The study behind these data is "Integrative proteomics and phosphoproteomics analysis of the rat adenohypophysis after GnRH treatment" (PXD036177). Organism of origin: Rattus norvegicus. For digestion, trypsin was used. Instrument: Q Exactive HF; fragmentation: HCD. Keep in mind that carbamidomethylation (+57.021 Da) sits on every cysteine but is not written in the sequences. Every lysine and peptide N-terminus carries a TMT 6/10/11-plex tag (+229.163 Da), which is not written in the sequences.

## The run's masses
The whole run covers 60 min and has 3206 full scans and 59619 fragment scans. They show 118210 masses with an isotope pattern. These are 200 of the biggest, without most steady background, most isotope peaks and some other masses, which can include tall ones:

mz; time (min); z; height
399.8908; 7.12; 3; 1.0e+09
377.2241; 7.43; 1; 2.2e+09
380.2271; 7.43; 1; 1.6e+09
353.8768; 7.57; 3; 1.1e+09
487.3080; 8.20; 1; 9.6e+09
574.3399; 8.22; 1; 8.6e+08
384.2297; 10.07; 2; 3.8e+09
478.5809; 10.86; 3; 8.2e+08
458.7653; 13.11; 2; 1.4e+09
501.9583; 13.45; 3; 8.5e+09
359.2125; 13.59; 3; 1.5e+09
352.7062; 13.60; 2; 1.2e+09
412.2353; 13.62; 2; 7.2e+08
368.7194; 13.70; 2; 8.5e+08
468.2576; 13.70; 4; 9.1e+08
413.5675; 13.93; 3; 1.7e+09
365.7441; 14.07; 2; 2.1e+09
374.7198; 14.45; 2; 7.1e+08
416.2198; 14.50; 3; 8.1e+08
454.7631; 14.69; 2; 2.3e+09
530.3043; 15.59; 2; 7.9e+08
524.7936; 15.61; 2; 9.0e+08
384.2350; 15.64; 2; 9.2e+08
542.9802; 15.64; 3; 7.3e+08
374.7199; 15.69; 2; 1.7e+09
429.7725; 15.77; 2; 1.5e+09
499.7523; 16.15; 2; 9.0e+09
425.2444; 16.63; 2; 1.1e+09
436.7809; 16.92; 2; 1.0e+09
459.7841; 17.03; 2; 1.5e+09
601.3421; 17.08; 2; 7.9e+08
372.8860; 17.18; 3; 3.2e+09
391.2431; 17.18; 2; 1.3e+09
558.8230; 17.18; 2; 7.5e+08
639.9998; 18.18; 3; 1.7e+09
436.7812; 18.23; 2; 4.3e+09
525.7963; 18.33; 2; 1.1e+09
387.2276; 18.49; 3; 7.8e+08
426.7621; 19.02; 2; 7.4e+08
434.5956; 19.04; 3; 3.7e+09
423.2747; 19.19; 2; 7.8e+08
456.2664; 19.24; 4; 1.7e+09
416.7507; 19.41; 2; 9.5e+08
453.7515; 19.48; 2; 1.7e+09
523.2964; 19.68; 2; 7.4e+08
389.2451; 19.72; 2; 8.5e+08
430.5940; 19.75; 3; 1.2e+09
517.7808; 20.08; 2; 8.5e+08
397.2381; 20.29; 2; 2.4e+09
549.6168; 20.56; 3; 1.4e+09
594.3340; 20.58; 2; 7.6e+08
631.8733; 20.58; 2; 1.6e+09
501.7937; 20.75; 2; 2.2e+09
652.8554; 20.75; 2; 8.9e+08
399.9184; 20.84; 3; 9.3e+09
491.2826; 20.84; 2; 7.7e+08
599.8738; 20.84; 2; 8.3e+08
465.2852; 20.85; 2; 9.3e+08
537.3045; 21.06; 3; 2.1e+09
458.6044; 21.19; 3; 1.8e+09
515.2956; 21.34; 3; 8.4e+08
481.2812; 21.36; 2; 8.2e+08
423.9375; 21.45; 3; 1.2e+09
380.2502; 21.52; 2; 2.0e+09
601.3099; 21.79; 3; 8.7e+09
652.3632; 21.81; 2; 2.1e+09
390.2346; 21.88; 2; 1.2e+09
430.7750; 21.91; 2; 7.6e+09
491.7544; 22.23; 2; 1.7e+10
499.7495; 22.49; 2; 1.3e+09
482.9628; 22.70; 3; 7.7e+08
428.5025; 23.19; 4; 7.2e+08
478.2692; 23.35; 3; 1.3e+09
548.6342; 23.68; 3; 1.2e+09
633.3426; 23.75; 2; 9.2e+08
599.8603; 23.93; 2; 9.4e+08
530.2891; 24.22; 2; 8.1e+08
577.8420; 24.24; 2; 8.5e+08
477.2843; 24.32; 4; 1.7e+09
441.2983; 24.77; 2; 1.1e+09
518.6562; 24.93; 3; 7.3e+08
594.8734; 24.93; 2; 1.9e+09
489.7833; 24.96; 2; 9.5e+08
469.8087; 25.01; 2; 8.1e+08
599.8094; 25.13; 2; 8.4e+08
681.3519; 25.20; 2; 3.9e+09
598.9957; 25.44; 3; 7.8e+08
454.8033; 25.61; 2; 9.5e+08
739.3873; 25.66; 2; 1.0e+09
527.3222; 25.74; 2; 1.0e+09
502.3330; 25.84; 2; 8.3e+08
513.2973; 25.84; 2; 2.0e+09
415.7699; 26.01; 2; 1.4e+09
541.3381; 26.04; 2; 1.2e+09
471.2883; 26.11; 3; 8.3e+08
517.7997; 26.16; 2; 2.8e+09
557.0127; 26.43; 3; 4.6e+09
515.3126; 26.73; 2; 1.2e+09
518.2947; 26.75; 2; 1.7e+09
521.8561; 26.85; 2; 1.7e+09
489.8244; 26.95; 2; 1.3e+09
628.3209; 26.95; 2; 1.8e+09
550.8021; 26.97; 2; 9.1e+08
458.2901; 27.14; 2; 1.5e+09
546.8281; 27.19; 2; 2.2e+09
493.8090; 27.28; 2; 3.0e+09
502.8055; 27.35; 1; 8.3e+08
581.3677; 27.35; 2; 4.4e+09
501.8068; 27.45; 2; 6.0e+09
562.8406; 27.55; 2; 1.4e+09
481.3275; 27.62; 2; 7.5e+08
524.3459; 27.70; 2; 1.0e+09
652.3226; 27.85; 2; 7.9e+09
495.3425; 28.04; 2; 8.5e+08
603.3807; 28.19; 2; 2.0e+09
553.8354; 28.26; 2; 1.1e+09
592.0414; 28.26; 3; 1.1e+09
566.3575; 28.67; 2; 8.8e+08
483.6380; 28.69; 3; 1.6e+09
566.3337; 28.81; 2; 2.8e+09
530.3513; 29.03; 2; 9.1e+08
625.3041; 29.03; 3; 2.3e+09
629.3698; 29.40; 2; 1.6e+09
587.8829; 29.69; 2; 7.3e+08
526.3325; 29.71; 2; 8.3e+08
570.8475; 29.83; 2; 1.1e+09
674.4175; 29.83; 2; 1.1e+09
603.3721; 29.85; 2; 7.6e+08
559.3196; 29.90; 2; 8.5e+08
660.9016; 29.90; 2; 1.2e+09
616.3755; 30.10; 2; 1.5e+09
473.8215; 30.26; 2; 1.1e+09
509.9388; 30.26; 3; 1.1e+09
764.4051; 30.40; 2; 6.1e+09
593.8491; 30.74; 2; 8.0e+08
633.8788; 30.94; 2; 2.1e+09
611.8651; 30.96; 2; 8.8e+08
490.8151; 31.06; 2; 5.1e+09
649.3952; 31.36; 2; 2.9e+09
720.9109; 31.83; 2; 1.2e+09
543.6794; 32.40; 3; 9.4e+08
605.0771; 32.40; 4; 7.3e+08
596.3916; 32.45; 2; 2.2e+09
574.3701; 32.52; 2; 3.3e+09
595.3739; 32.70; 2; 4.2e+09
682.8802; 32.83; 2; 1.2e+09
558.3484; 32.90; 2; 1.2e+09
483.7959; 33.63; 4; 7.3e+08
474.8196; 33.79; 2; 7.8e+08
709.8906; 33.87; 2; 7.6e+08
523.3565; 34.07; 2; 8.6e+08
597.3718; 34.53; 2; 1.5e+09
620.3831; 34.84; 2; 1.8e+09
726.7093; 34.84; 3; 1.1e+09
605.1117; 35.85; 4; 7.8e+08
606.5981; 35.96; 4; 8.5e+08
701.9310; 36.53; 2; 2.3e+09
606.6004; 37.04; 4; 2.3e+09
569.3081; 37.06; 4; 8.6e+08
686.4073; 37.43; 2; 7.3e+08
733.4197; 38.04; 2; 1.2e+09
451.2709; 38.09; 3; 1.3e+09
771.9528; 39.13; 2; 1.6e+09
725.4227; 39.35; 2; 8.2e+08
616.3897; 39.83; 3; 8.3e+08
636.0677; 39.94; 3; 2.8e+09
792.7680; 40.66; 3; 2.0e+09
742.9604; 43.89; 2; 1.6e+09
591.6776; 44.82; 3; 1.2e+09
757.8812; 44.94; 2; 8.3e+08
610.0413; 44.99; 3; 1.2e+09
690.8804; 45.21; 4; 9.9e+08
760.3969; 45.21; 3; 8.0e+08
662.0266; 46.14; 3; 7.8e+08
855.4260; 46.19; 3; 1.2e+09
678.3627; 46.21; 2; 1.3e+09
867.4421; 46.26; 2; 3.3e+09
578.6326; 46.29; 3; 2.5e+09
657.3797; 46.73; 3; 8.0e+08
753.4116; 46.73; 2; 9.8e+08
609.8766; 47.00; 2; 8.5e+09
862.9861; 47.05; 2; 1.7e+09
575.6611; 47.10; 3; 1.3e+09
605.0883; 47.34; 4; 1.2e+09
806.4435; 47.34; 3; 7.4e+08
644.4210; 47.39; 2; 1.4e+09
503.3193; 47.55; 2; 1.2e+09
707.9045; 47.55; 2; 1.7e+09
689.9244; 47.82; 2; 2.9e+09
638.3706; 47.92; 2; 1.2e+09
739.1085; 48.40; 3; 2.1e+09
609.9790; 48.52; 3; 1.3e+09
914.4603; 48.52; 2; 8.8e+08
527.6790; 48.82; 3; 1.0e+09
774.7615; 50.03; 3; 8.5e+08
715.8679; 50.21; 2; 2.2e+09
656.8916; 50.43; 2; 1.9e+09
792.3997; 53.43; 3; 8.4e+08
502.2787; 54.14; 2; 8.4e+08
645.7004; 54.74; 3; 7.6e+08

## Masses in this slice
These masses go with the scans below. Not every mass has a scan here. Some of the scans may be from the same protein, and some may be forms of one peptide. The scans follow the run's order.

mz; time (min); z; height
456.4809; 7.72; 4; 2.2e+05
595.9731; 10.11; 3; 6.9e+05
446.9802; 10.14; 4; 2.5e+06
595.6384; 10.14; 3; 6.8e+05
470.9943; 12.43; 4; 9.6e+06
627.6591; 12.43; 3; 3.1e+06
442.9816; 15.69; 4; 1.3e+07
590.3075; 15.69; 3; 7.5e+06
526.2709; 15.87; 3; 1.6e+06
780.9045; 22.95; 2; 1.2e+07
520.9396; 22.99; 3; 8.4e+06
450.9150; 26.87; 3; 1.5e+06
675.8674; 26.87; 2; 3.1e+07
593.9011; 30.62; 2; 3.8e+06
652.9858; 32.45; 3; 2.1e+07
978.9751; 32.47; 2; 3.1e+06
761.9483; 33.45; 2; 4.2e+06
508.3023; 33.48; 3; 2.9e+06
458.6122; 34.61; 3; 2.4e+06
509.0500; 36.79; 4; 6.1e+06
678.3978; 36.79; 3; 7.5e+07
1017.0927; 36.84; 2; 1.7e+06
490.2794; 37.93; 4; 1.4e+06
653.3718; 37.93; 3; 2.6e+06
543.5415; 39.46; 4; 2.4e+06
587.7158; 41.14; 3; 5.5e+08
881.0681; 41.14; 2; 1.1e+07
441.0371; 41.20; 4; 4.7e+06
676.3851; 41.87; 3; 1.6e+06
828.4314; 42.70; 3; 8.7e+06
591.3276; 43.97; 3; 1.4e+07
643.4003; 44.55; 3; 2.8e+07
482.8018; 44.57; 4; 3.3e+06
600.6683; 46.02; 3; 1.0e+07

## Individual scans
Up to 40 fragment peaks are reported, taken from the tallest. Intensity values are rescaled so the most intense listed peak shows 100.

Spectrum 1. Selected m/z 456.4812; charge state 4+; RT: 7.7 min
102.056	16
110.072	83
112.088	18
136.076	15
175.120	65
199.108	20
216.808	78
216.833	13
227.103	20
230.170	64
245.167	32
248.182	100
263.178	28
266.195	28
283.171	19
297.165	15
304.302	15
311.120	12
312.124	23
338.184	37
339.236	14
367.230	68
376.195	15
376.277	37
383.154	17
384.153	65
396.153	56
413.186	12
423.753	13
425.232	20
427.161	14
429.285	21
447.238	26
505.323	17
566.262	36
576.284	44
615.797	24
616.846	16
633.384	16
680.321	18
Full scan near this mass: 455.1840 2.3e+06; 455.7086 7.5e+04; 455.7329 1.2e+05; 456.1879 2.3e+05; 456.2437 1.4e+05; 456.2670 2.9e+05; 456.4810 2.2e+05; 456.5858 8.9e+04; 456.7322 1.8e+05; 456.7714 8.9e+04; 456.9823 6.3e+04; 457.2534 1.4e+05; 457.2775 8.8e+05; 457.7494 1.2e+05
Possible peptides: {"HPEVSGQRPDDSNR": "leaning"}
From: Interactor of little elongation complex ELL subunit 1 (Ice1, A0A8I6AEG0), if the peptide is right
What each peak is: 175.120 (y1); 376.195 (y3); 566.262 (y10(2+)); 615.797 (y11(2+)); 680.321 (y12(2+)); 367.230 (b1); 297.165 (b3(2+)); 339.236 (a1); 102.056 (Imm-E); 110.072 (Imm-H); 112.088 (Imm-R-NH3); 230.170 (tag ion)

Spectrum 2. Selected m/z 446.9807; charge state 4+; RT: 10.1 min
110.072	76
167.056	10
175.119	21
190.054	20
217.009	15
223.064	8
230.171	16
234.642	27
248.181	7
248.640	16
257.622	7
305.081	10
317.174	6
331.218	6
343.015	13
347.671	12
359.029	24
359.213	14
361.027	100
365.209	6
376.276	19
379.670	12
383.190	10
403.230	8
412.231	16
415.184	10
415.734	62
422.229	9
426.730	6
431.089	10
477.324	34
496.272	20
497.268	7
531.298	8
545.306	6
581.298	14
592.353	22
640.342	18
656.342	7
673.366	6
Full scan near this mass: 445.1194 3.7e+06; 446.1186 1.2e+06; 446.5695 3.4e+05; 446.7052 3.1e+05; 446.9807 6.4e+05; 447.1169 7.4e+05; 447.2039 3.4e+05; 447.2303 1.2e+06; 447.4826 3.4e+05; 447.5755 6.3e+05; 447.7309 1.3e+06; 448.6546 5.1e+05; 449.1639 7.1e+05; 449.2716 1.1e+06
Possible peptides: {"EHM[Oxidation]DAINHDTK": "confident"}
From: Structural maintenance of chromosomes protein 3 (Smc3, P97690)
What each peak is: 376.276 (y1); 477.324 (y2); 592.353 (y3); 365.209 (y4(2+)); 422.229 (y5(2+)); 359.213 (b1); 496.272 (b2); 248.640 (b2(2+)); 379.670 (b4(2+)); 415.184 (b5(2+)); 331.218 (a1); 110.072 (Imm-H); 230.171 (tag ion)

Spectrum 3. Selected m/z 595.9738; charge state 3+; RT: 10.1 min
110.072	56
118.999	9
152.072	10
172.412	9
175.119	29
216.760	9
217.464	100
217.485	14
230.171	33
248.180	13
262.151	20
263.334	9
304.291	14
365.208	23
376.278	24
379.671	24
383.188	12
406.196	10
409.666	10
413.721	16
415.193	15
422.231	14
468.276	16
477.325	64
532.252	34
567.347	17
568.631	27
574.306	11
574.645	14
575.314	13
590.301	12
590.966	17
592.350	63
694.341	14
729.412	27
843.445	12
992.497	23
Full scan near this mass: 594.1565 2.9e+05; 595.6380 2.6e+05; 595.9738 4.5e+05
Possible peptides: {"EHM[Oxidation]DAINHDTK at M+1": "confident"}
From: Structural maintenance of chromosomes protein 3 (Smc3, P97690)
What each peak is: 376.278 (y1); 477.325 (y2); 592.350 (y3); 729.412 (y4); 365.208 (y4(2+)); 843.445 (y5); 422.231 (y5(2+)); 379.671 (b4(2+)); 415.193 (b5(2+)); 575.314 (y3-NH3); 413.721 (y5-NH3(2+)); 694.341 (b4-CH4SO); 992.497 (b7-CH4SO); 468.276 (a2); 574.306 (prec-CH4SO(3+)); 110.072 (Imm-H); 230.171 (tag ion); 574.645 (prec-CH4SO(3+) isotope)

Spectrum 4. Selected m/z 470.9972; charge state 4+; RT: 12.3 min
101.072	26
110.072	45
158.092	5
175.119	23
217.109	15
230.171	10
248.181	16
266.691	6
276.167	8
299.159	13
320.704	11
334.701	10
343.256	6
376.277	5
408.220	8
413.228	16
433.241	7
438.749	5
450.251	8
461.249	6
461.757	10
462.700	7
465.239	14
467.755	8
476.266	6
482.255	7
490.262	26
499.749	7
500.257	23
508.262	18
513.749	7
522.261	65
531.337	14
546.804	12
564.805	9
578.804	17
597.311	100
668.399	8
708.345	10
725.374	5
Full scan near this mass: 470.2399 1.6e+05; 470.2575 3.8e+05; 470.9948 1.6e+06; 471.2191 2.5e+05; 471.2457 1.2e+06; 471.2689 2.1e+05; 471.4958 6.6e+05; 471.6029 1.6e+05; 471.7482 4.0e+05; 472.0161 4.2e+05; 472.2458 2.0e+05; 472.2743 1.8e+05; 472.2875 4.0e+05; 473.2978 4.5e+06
Possible peptides: {"LTSHM[Oxidation]NNLQPSHTR": "confident"}
From: NADH-ubiquinone oxidoreductase chain 4 (Mt-nd4, P05508)
What each peak is: 175.119 (y1); 276.167 (y2); 413.228 (y3); 500.257 (y4); 597.311 (y5); 299.159 (y5(2+)); 725.374 (y6); 343.256 (b1); 531.337 (b3); 668.399 (b4); 334.701 (b4(2+)); 408.220 (b5(2+)); 465.239 (b6(2+)); 522.261 (b7(2+)); 578.804 (b8(2+)); 158.092 (y1-NH3); 482.255 (y4-H2O); 708.345 (y6-NH3); 467.755 (y8-H2O(2+)); 513.749 (b7-NH3(2+)); 101.072 (Imm-Q); 110.072 (Imm-H); 230.171 (tag ion)

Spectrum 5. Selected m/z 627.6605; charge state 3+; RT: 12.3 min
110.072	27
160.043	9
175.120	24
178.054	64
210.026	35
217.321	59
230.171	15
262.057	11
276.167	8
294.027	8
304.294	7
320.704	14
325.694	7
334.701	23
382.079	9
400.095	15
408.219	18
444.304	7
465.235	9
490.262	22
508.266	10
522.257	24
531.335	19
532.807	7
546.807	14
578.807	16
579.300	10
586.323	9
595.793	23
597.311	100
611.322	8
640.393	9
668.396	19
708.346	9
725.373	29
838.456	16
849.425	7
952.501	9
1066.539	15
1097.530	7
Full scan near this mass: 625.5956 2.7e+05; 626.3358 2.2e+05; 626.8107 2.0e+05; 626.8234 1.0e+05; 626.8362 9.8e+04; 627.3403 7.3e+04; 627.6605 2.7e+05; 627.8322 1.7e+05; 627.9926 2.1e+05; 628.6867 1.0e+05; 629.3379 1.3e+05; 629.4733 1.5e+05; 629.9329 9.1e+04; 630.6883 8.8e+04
The same neutral mass as scan 4, in a different charge state and at about the same time. The peaks in common include that scan's b5(2+), b6(2+), b7(2+), b8(2+), y1, y2, y5 and y6.
Possible peptides: {"LTSHM[Oxidation]NNLQPSHTR": "confident"}
From: NADH-ubiquinone oxidoreductase chain 4 (Mt-nd4, P05508)
What each peak is: 175.120 (y1); 276.167 (y2); 597.311 (y5); 725.373 (y6); 838.456 (y7); 952.501 (y8); 1066.539 (y9); 444.304 (b2); 531.335 (b3); 668.396 (b4); 334.701 (b4(2+)); 408.219 (b5(2+)); 465.235 (b6(2+)); 522.257 (b7(2+)); 578.807 (b8(2+)); 579.300 (y5-H2O); 708.346 (y6-NH3); 325.694 (b4-H2O(2+)); 110.072 (Imm-H); 230.171 (tag ion)

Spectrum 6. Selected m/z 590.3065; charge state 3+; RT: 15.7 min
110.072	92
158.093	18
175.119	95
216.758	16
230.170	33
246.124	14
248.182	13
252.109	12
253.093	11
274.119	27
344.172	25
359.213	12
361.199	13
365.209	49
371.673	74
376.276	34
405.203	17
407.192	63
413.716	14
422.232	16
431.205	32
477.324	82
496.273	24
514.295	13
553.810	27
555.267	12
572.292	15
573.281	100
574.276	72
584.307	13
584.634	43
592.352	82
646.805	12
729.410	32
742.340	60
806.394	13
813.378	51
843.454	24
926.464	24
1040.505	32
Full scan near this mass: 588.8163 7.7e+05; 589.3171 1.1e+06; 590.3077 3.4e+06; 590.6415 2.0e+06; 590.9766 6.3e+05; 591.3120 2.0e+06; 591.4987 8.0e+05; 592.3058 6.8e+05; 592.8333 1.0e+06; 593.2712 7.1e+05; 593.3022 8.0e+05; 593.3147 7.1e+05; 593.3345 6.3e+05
Against scan 2, the neutral mass is about 16.00 Da lighter. Recurring here: that scan's b1, b2, y1, y2, y3, y4(2+) and y5(2+). Shifted by that mass, divided by the ion's charge: that scan's b4(2+) to 371.673, b5(2+) to 407.192.
Possible peptides: {"EHMDAINHDTK": "confident"}
From: Structural maintenance of chromosomes protein 3 (Smc3, P97690)
What each peak is: 376.276 (y1); 477.324 (y2); 592.352 (y3); 729.410 (y4); 365.209 (y4(2+)); 843.454 (y5); 422.232 (y5(2+)); 514.295 (y7(2+)); 359.213 (b1); 496.273 (b2); 742.340 (b4); 371.673 (b4(2+)); 813.378 (b5); 407.192 (b5(2+)); 926.464 (b6); 1040.505 (b7); 646.805 (b9(2+)); 413.716 (y5-NH3(2+)); 584.307 (prec-H2O(3+)); 584.634 (prec-NH3(3+)); 252.109 (int NH); 253.093 (int HD); 110.072 (Imm-H); 230.170 (tag ion)

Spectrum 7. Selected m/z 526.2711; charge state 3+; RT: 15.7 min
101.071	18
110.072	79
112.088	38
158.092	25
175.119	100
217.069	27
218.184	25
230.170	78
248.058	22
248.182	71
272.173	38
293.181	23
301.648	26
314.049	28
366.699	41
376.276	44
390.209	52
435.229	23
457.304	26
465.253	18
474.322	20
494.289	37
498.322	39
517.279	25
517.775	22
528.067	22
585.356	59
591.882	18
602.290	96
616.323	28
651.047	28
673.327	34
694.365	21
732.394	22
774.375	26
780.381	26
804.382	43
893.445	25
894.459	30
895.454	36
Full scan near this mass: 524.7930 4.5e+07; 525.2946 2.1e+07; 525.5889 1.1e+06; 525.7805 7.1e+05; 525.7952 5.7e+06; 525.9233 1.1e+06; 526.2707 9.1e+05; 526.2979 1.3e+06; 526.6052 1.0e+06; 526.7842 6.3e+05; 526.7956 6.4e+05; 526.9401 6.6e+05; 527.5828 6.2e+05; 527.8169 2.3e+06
Possible peptides: {"INQM[Oxidation]ATAPDSQR": "confident"}
From: Structural maintenance of chromosomes protein 3 (Smc3, P97690)
What each peak is: 175.119 (y1); 390.209 (y3); 602.290 (y5); 301.648 (y5(2+)); 673.327 (y6); 774.375 (y7); 585.356 (b3); 732.394 (b4); 158.092 (y1-NH3); 101.071 (Imm-Q); 112.088 (Imm-R-NH3); 230.170 (tag ion)

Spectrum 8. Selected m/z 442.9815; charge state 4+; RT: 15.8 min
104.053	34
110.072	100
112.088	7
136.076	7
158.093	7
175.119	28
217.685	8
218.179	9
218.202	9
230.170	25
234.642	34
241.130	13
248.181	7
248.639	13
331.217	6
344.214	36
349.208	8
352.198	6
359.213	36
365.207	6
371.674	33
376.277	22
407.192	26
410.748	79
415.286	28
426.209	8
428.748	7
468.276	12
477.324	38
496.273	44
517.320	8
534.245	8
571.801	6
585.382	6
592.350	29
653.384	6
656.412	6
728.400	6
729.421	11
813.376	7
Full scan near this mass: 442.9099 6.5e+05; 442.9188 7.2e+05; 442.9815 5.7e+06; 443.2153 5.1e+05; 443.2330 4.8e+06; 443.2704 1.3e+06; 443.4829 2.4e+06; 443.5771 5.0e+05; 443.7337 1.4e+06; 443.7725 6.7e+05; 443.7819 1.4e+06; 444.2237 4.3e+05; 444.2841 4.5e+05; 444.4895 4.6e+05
Same neutral mass as scan 6, in a different charge state and at about the same time. Recurring here: that scan's b2, b4(2+), b5, b5(2+), y1, y2, y3 and y4(2+).
Possible peptides: {"EHMDAINHDTK": "confident"}
From: Structural maintenance of chromosomes protein 3 (Smc3, P97690)
What each peak is: 376.277 (y1); 477.324 (y2); 592.350 (y3); 365.207 (y4(2+)); 571.801 (y8(2+)); 359.213 (b1); 496.273 (b2); 248.639 (b2(2+)); 371.674 (b4(2+)); 813.376 (b5); 407.192 (b5(2+)); 331.217 (a1); 468.276 (a2); 104.053 (Imm-M); 110.072 (Imm-H); 230.170 (tag ion)

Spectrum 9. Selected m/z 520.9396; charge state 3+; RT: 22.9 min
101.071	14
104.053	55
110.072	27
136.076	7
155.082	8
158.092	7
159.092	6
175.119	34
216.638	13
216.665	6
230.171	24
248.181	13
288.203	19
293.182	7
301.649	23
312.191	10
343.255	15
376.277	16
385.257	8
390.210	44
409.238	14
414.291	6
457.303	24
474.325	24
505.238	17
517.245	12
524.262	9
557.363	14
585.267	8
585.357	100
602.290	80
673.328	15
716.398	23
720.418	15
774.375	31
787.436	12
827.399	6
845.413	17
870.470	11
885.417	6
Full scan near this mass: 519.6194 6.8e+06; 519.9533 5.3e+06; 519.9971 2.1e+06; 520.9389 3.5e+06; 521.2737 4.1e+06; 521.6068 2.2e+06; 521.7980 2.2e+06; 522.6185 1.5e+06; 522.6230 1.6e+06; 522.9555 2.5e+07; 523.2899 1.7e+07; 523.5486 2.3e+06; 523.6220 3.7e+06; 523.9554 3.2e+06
Compared with scan 7, the neutral mass is about 15.99 Da lighter. Recurring here: that scan's b3, y1, y3, y5, y5(2+), y6 and y7. Moved by the same mass: scan 7's b4 to 716.398.
Possible peptides: {"INQMATAPDSQR": "confident"}
From: Structural maintenance of chromosomes protein 3 (Smc3, P97690)
What each peak is: 175.119 (y1); 390.210 (y3); 505.238 (y4); 602.290 (y5); 301.649 (y5(2+)); 673.328 (y6); 774.375 (y7); 845.413 (y8); 343.255 (b1); 585.357 (b3); 716.398 (b4); 787.436 (b5); 158.092 (y1-NH3); 585.267 (y5-NH3); 827.399 (y8-H2O); 870.470 (b6-H2O); 557.363 (a3); 101.071 (Imm-Q); 104.053 (Imm-M); 230.171 (tag ion)

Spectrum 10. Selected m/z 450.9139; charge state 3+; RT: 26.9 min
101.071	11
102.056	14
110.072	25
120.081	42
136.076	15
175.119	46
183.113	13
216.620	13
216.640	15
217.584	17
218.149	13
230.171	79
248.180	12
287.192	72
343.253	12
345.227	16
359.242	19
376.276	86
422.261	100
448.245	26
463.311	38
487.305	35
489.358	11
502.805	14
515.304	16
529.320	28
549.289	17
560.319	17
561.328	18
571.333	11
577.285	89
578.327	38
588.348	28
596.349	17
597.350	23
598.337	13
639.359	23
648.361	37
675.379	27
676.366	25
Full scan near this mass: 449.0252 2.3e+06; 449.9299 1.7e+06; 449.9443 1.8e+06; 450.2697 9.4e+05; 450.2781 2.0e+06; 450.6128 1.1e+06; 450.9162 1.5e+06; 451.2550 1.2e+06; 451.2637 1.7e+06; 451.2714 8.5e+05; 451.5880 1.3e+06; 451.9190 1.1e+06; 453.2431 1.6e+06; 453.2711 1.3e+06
Possible peptides: {"SMEVSTQLAR": "confident"}
From: Structural maintenance of chromosomes protein 3 (Smc3, P97690)
What each peak is: 175.119 (y1); 359.242 (y3); 487.305 (y4); 588.348 (y5); 675.379 (y6); 448.245 (b2); 577.285 (b3); 549.289 (a3); 101.071 (Imm-Q); 102.056 (Imm-E); 230.171 (tag ion)

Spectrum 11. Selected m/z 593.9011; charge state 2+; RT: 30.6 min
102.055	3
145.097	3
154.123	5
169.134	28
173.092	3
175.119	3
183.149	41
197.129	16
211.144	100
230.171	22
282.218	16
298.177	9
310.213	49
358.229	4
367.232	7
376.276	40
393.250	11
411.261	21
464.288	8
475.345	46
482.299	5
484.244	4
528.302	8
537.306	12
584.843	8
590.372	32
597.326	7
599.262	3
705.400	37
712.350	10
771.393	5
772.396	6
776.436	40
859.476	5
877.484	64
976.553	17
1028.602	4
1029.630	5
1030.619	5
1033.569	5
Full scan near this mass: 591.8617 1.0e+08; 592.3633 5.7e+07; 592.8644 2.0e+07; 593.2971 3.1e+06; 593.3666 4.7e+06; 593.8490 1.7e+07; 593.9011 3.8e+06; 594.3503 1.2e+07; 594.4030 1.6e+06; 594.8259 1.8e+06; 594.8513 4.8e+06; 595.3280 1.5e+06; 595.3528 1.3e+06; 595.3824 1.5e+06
Possible peptides: {"QVIAAVK": "fairly confident"}
From: Glucocorticoid receptor (Nr3c1, P06536)
What each peak is: 376.276 (y1); 475.345 (y2); 358.229 (b1); 230.171 (tag ion)

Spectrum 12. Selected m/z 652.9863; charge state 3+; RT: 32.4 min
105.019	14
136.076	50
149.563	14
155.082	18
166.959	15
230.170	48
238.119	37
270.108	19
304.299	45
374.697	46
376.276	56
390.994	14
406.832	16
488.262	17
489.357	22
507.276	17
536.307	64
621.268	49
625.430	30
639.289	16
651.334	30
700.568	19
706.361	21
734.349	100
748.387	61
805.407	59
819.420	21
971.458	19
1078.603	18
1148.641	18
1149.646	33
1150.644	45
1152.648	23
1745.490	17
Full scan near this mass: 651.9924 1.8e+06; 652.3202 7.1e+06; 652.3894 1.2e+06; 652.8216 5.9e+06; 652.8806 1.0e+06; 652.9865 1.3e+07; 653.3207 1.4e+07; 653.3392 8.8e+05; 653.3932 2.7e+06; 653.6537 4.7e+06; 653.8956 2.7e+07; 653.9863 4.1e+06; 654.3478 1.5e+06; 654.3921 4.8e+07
Possible peptides: {"ACCLPGTYGPDCK": "confident"}
From: Protein disulfide isomerase Creld2 (Creld2, Q4G063)
What each peak is: 376.276 (y1); 536.307 (y2); 651.334 (y3); 748.387 (y4); 374.697 (y4(2+)); 805.407 (y5); 621.268 (b3); 734.349 (b4); 971.458 (b7-H2O); 706.361 (a4); 155.082 (int PG); 270.108 (int GPD); 136.076 (Imm-Y); 230.170 (tag ion)

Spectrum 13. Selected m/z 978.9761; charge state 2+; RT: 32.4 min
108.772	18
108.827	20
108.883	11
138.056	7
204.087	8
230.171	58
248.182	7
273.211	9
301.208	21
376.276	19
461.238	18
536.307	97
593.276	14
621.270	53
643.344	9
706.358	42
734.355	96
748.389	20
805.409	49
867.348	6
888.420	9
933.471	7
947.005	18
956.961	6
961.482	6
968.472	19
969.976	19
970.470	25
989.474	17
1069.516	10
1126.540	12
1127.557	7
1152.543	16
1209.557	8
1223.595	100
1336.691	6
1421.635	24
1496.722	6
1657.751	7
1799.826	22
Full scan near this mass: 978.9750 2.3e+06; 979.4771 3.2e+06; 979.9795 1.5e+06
The same neutral mass as scan 12, at another charge and at about the same time. Recurring here: that scan's b3, b4, y1, y2, y4 and y5.
Possible peptides: {"ACCLPGTYGPDCK": "confident"}
From: Protein disulfide isomerase Creld2 (Creld2, Q4G063)
What each peak is: 376.276 (y1); 536.307 (y2); 748.389 (y4); 805.409 (y5); 968.472 (y6); 1069.516 (y7); 1126.540 (y8); 1223.595 (y9); 1336.691 (y10); 1496.722 (y11); 301.208 (b1); 461.238 (b2); 621.270 (b3); 734.355 (b4); 888.420 (b6); 989.474 (b7); 1152.543 (b8); 1209.557 (b9); 1421.635 (b11); 273.211 (a1); 593.276 (a3); 706.358 (a4); 961.482 (a7); 969.976 (prec-H2O(2+)); 970.470 (prec-NH3(2+)); 230.171 (tag ion)

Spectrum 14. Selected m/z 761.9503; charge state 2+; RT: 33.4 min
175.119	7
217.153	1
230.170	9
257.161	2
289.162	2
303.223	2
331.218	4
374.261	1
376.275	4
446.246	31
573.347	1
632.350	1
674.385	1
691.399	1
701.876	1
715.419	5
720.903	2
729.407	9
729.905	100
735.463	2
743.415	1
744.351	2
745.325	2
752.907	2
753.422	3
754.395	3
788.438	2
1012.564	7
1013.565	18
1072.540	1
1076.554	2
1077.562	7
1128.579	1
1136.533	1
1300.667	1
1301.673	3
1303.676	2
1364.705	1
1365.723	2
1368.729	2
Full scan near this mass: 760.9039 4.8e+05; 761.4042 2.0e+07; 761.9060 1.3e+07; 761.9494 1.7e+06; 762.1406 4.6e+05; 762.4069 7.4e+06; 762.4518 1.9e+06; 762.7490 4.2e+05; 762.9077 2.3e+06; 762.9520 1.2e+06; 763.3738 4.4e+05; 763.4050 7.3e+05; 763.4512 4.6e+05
Possible peptides: {"TLETNPYVK": "fairly confident"}
From: Mitochondrial inner membrane protease ATP23 (Atp23, M0R4I7)
What each peak is: 376.275 (y1); 735.463 (y4); 331.218 (b1); 573.347 (b3); 788.438 (b5); 303.223 (a1); 230.170 (tag ion)

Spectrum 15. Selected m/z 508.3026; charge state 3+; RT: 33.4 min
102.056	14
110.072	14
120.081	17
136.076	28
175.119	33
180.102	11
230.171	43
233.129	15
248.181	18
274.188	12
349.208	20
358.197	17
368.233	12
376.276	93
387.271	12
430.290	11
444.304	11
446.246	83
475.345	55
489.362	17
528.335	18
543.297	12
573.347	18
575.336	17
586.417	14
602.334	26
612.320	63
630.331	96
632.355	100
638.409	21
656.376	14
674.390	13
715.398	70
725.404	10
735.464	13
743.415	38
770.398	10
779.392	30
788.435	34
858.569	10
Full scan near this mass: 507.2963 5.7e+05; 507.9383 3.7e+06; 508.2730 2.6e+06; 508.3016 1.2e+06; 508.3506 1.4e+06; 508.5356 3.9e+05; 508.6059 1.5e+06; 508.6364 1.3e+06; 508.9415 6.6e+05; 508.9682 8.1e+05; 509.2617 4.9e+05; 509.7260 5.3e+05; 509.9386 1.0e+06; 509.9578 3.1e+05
Same neutral mass as scan 14, at another charge and at about the same time. Recurring here: scan 14's b3, b5, y1 and y4.
Possible peptides: {"TLETNPYVK": "confident"}
From: Mitochondrial inner membrane protease ATP23 (Atp23, M0R4I7)
What each peak is: 376.276 (y1); 475.345 (y2); 638.409 (y3); 735.464 (y4); 368.233 (y4(2+)); 444.304 (b2); 573.347 (b3); 674.390 (b4); 788.435 (b5); 656.376 (b4-H2O); 102.056 (Imm-E); 136.076 (Imm-Y); 230.171 (tag ion)

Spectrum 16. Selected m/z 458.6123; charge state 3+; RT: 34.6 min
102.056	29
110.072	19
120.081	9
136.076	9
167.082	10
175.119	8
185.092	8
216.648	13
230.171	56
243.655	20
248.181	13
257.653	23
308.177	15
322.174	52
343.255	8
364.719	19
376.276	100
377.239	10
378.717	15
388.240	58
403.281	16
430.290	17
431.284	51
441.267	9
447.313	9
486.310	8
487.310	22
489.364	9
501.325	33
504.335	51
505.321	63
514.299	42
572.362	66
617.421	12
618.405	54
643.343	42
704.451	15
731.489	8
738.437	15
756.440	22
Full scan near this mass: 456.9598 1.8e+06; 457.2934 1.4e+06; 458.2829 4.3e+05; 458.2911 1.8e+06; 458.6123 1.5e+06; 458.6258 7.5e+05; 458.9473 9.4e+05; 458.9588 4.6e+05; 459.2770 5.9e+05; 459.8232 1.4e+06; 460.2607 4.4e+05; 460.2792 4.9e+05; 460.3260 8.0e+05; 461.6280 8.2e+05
Possible peptides: {"FHEILEK": "confident"}
From: Rpgrip1-like (Rpgrip1l, A0ABK0L5P7)
What each peak is: 376.276 (y1); 505.321 (y2); 618.405 (y3); 731.489 (y4); 377.239 (b1); 514.299 (b2); 257.653 (b2(2+)); 643.343 (b3); 322.174 (b3(2+)); 378.717 (b4(2+)); 487.310 (y2-H2O); 102.056 (Imm-E); 110.072 (Imm-H); 120.081 (Imm-F); 230.171 (tag ion)

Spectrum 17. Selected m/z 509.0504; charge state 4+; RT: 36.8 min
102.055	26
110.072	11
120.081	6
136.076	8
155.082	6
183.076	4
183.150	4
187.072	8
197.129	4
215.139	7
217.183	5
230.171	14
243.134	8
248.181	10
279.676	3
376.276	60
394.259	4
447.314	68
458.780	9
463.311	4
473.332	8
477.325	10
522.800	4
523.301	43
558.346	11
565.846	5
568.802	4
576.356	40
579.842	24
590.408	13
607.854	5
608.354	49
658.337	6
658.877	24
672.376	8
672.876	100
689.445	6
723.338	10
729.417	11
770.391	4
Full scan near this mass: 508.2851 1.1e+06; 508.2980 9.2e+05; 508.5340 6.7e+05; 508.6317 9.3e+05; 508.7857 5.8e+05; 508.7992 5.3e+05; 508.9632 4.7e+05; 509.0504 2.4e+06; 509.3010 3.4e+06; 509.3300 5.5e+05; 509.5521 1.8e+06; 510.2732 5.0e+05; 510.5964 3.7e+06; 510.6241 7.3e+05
Possible peptides: {"KAEEELGELEAK": "confident"}
From: Structural maintenance of chromosomes protein 3 (Smc3, P97690)
What each peak is: 376.276 (y1); 447.314 (y2); 576.356 (y3); 689.445 (y4); 394.259 (b3(2+)); 458.780 (b4(2+)); 523.301 (b5(2+)); 579.842 (b6(2+)); 608.354 (b7(2+)); 672.876 (b8(2+)); 729.417 (b9(2+)); 558.346 (y3-H2O); 279.676 (y3-H2O(2+)); 187.072 (int GE); 215.139 (int EL-CO); 243.134 (int EL); 102.055 (Imm-E); 230.171 (tag ion)

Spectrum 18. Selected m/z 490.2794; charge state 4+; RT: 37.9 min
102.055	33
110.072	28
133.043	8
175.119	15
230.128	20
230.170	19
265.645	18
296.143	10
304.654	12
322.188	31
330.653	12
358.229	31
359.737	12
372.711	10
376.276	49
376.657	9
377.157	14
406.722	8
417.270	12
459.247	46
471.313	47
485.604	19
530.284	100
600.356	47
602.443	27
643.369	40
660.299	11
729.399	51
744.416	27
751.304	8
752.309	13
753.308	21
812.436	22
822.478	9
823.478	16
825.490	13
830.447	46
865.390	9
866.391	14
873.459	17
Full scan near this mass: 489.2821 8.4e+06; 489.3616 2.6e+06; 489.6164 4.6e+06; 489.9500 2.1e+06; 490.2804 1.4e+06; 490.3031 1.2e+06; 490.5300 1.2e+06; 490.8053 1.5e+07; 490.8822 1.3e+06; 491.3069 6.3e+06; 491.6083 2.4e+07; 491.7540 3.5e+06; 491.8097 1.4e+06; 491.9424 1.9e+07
Possible peptides: {"FAHQLVYDELHK": "tentative"}
From: Muskelin (Mkln1, Q99PV3), if the peptide is right
What each peak is: 376.276 (y1); 102.055 (Imm-E); 110.072 (Imm-H); 230.170 (tag ion)

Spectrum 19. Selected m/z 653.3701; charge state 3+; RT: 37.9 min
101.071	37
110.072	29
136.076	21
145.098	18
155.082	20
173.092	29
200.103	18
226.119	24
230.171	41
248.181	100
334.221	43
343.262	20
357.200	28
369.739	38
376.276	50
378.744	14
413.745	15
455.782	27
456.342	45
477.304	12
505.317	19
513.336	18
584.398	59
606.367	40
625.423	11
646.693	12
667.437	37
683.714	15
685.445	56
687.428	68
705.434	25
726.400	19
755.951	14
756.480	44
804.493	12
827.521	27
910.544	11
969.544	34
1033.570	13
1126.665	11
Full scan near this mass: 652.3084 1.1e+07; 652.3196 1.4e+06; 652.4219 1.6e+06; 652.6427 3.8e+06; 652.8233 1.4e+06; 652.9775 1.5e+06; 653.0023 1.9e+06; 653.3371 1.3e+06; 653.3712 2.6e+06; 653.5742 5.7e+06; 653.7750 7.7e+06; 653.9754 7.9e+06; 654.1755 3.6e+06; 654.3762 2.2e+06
Possible peptides: {"FAHQLVYDELHK": "leaning"}
From: Muskelin (Mkln1, Q99PV3), if the peptide is right
What each peak is: 376.276 (y1); 513.336 (y2); 1033.570 (y6); 357.200 (b4(2+)); 413.745 (b5(2+)); 101.071 (Imm-Q); 110.072 (Imm-H); 136.076 (Imm-Y); 230.171 (tag ion)

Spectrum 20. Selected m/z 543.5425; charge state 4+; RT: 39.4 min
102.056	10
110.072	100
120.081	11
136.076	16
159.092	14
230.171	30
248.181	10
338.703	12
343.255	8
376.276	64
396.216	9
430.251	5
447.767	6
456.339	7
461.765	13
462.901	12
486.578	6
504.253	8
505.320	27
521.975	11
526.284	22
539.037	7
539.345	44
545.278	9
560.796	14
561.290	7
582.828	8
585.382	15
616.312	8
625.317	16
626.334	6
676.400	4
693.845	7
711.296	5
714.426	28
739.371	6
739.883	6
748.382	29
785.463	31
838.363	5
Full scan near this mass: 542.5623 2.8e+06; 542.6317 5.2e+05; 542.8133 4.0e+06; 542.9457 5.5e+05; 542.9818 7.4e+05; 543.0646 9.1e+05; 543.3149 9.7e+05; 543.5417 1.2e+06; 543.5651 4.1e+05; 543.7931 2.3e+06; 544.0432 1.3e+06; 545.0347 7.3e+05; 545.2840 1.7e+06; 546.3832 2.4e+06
Possible peptides: {"ILEEAHELSEDHYK": "confident"}
From: Son of sevenless homolog 1 (Drosophila) (Sos1, A6H9Q3)
What each peak is: 376.276 (y1); 539.345 (y2); 676.400 (y3); 338.703 (y3(2+)); 396.216 (y4(2+)); 504.253 (y6(2+)); 560.796 (y7(2+)); 625.317 (y8(2+)); 693.845 (y9(2+)); 462.901 (y9(3+)); 486.578 (y10(3+)); 343.255 (b1); 456.339 (b2); 585.382 (b3); 714.426 (b4); 785.463 (b5); 461.765 (b6(2+)); 526.284 (b7(2+)); 582.828 (b8(2+)); 748.382 (b11(2+)); 616.312 (y8-H2O(2+)); 739.371 (b11-H2O(2+)); 539.037 (prec-H2O(4+)); 102.056 (Imm-E); 110.072 (Imm-H); 136.076 (Imm-Y); 230.171 (tag ion)

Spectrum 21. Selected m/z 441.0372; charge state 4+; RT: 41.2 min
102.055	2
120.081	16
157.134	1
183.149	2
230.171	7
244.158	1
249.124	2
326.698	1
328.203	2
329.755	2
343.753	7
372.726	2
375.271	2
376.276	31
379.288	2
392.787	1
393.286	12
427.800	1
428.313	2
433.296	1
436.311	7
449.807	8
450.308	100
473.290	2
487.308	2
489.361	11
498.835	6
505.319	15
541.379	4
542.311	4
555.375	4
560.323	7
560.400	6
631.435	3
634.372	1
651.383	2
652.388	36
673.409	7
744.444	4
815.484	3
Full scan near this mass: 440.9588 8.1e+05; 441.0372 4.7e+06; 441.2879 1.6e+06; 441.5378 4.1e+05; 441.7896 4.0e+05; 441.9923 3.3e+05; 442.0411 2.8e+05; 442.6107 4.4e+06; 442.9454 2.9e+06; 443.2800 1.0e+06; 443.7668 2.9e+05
Possible peptides: {"KVVNPLFEK": "confident"}
From: Large ribosomal subunit protein eL8 (Rpl7a, P62425)
What each peak is: 376.276 (y1); 505.319 (y2); 652.388 (y3); 326.698 (y3(2+)); 343.753 (b2(2+)); 393.286 (b3(2+)); 450.308 (b4(2+)); 498.835 (b5(2+)); 555.375 (b6(2+)); 487.308 (y2-H2O); 244.158 (y2-H2O(2+)); 634.372 (y3-H2O); 102.055 (Imm-E); 120.081 (Imm-F); 230.171 (tag ion)

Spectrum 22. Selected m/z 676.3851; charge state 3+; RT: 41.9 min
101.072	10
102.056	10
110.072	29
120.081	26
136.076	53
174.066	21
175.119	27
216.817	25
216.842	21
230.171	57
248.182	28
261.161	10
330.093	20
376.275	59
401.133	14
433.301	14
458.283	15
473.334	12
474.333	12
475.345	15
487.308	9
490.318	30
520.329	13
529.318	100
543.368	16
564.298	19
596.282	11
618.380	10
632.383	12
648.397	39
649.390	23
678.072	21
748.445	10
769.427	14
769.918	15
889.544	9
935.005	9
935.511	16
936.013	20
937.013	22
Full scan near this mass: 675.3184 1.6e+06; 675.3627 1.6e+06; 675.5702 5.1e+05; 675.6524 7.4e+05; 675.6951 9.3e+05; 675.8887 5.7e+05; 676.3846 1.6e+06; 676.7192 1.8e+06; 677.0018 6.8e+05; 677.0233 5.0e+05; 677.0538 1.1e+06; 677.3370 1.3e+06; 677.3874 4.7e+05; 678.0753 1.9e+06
Possible peptides: {"QFCVPGFKN[Deamidated]NK": "doubtful", "QSLAQENAALRERVGR": "doubtful"}
From: Choline transporter-like protein 2 (Slc44a2, B4F795), if the peptide is right
What each peak is (top candidate): 376.275 (y1); 490.318 (y2); 632.383 (y7(2+)); 769.427 (b9(2+)); 101.072 (Imm-Q); 120.081 (Imm-F); 230.171 (tag ion)

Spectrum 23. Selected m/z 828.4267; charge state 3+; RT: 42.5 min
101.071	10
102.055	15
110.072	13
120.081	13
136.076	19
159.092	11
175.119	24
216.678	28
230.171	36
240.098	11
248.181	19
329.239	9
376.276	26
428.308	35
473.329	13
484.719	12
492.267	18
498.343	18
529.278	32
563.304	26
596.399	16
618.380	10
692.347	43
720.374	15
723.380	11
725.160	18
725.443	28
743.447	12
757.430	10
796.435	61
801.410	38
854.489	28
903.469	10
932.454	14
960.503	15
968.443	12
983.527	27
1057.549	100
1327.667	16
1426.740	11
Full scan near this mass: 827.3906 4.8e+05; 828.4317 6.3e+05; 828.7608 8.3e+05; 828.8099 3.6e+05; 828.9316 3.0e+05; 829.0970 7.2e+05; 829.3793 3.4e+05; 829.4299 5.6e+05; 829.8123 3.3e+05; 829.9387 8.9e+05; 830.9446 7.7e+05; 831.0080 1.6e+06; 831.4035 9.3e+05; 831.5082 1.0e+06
Possible peptides: {"VVPAEEEQTDVPGCSSAPLLR": "confident"}
From: Interactor of little elongation complex ELL subunit 1 (Ice1, A0A8I6AEG0)
What each peak is: 175.119 (y1); 498.343 (y4); 743.447 (y7); 903.469 (y8); 960.503 (y9); 1057.549 (y10); 529.278 (y10(2+)); 329.239 (b1); 428.308 (b2); 596.399 (b4); 725.443 (b5); 854.489 (b6); 983.527 (b7); 1327.667 (b10); 1426.740 (b11); 101.071 (Imm-Q); 102.055 (Imm-E); 230.171 (tag ion)

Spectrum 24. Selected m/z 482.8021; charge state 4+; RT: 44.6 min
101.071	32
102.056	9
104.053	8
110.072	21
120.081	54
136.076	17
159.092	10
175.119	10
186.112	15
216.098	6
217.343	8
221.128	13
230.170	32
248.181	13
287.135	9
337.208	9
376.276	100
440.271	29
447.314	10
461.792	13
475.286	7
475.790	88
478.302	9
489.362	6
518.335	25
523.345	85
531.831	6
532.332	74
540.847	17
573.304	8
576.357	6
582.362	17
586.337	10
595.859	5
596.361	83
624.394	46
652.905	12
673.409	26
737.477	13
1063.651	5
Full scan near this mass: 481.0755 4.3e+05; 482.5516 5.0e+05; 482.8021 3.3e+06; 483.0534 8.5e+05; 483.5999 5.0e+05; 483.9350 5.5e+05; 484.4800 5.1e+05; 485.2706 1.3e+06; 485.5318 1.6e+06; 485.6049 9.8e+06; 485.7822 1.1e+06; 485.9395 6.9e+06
Possible peptides: {"KYEAIQLTFK": "confident"}
From: Structural maintenance of chromosomes protein 3 (Smc3, P97690)
What each peak is: 376.276 (y1); 523.345 (y2); 624.394 (y3); 737.477 (y4); 440.271 (b3(2+)); 475.790 (b4(2+)); 1063.651 (b5); 532.332 (b5(2+)); 596.361 (b6(2+)); 652.905 (b7(2+)); 478.302 (prec-H2O(4+)); 101.071 (Imm-Q); 102.056 (Imm-E); 120.081 (Imm-F); 136.076 (Imm-Y); 230.170 (tag ion)

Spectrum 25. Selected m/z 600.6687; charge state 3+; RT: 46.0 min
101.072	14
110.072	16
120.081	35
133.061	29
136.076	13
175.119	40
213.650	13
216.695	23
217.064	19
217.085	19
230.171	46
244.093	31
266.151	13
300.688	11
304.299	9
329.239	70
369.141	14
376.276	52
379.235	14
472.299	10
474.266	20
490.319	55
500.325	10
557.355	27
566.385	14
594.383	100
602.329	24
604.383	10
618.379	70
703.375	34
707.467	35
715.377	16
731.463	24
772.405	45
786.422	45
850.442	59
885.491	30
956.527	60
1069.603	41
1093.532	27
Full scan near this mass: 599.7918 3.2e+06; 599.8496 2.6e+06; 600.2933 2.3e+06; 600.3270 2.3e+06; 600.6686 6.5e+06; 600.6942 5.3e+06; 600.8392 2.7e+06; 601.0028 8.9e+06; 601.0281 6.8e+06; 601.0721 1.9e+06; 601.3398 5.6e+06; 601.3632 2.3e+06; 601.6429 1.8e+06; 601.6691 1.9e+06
Possible peptides: {"VPPAIN[Deamidated]QFTQALDR": "leaning", "VPPAINQ[Deamidated]FTQALDR": "doubtful"}
From: Large ribosomal subunit protein eL8 (Rpl7a, P62425)
What each peak is (top candidate): 175.119 (y1); 474.266 (y4); 602.329 (y5); 703.375 (y6); 850.442 (y7); 1093.532 (y9); 329.239 (b1); 594.383 (b4); 707.467 (b5); 566.385 (a4); 266.151 (int PPA); 379.235 (int PPAI); 101.072 (Imm-Q); 120.081 (Imm-F); 230.171 (tag ion)

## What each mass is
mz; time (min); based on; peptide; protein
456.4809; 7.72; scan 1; HPEVSGQRPDDSNR (uncertain); Ice1, if the peptide is right
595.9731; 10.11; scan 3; EHM[Oxidation]DAINHDTK at M+1; Smc3
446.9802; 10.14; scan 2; EHM[Oxidation]DAINHDTK; Smc3
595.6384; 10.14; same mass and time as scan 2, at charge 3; EHM[Oxidation]DAINHDTK; Smc3
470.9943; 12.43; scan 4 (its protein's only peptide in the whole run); LTSHM[Oxidation]NNLQPSHTR; Mt-nd4 (rests on one peptide)
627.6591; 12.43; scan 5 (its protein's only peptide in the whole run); LTSHM[Oxidation]NNLQPSHTR; Mt-nd4 (rests on one peptide)
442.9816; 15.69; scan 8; EHMDAINHDTK; Smc3
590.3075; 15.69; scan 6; EHMDAINHDTK; Smc3
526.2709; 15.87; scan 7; INQM[Oxidation]ATAPDSQR; Smc3
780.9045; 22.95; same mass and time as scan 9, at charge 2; INQMATAPDSQR; Smc3
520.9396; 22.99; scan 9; INQMATAPDSQR; Smc3
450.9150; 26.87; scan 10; SMEVSTQLAR; Smc3
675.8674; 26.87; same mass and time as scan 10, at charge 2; SMEVSTQLAR; Smc3
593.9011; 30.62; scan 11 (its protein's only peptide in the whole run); QVIAAVK; Nr3c1 (rests on one peptide)
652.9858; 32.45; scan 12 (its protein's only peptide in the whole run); ACCLPGTYGPDCK; Creld2 (rests on one peptide)
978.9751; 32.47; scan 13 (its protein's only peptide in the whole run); ACCLPGTYGPDCK; Creld2 (rests on one peptide)
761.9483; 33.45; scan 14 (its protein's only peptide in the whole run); TLETNPYVK; Atp23 (rests on one peptide)
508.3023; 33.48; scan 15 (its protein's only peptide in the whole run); TLETNPYVK; Atp23 (rests on one peptide)
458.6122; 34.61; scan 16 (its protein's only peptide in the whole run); FHEILEK; Rpgrip1l (rests on one peptide)
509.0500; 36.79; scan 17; KAEEELGELEAK; Smc3
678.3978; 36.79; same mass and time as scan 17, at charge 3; KAEEELGELEAK; Smc3
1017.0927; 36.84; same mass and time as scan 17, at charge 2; KAEEELGELEAK; Smc3
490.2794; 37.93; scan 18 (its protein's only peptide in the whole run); FAHQLVYDELHK (uncertain); Mkln1, if the peptide is right (rests on one peptide)
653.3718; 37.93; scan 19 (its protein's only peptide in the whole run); FAHQLVYDELHK (uncertain); Mkln1, if the peptide is right (rests on one peptide)
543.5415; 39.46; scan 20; ILEEAHELSEDHYK; Sos1
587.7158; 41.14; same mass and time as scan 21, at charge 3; KVVNPLFEK; Rpl7a
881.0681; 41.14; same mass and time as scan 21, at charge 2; KVVNPLFEK; Rpl7a
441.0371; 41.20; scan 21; KVVNPLFEK; Rpl7a
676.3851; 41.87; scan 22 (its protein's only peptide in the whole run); QFCVPGFKN[Deamidated]NK (only a guess); Slc44a2, if the peptide is right (rests on one peptide)
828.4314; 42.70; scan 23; VVPAEEEQTDVPGCSSAPLLR; Ice1
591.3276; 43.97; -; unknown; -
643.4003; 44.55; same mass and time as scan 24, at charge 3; KYEAIQLTFK; Smc3
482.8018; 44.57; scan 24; KYEAIQLTFK; Smc3
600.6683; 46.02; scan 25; VPPAIN[Deamidated]QFTQALDR (site uncertain); Rpl7a

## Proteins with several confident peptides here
- Scans 2, 3, 6, 7, 8, 9, 10, 17 and 24: 5 peptides of Structural maintenance of chromosomes protein 3 (Smc3, P97690). These scans cover residues 144-155, 635-644, 684-695, 910-920 and 1025-1034 of its 1191 residues.
- Scans 21 and 25: 2 peptides of Large ribosomal subunit protein eL8 (Rpl7a, P62425). These scans cover residues 26-34 and 76-89 of its 266 residues.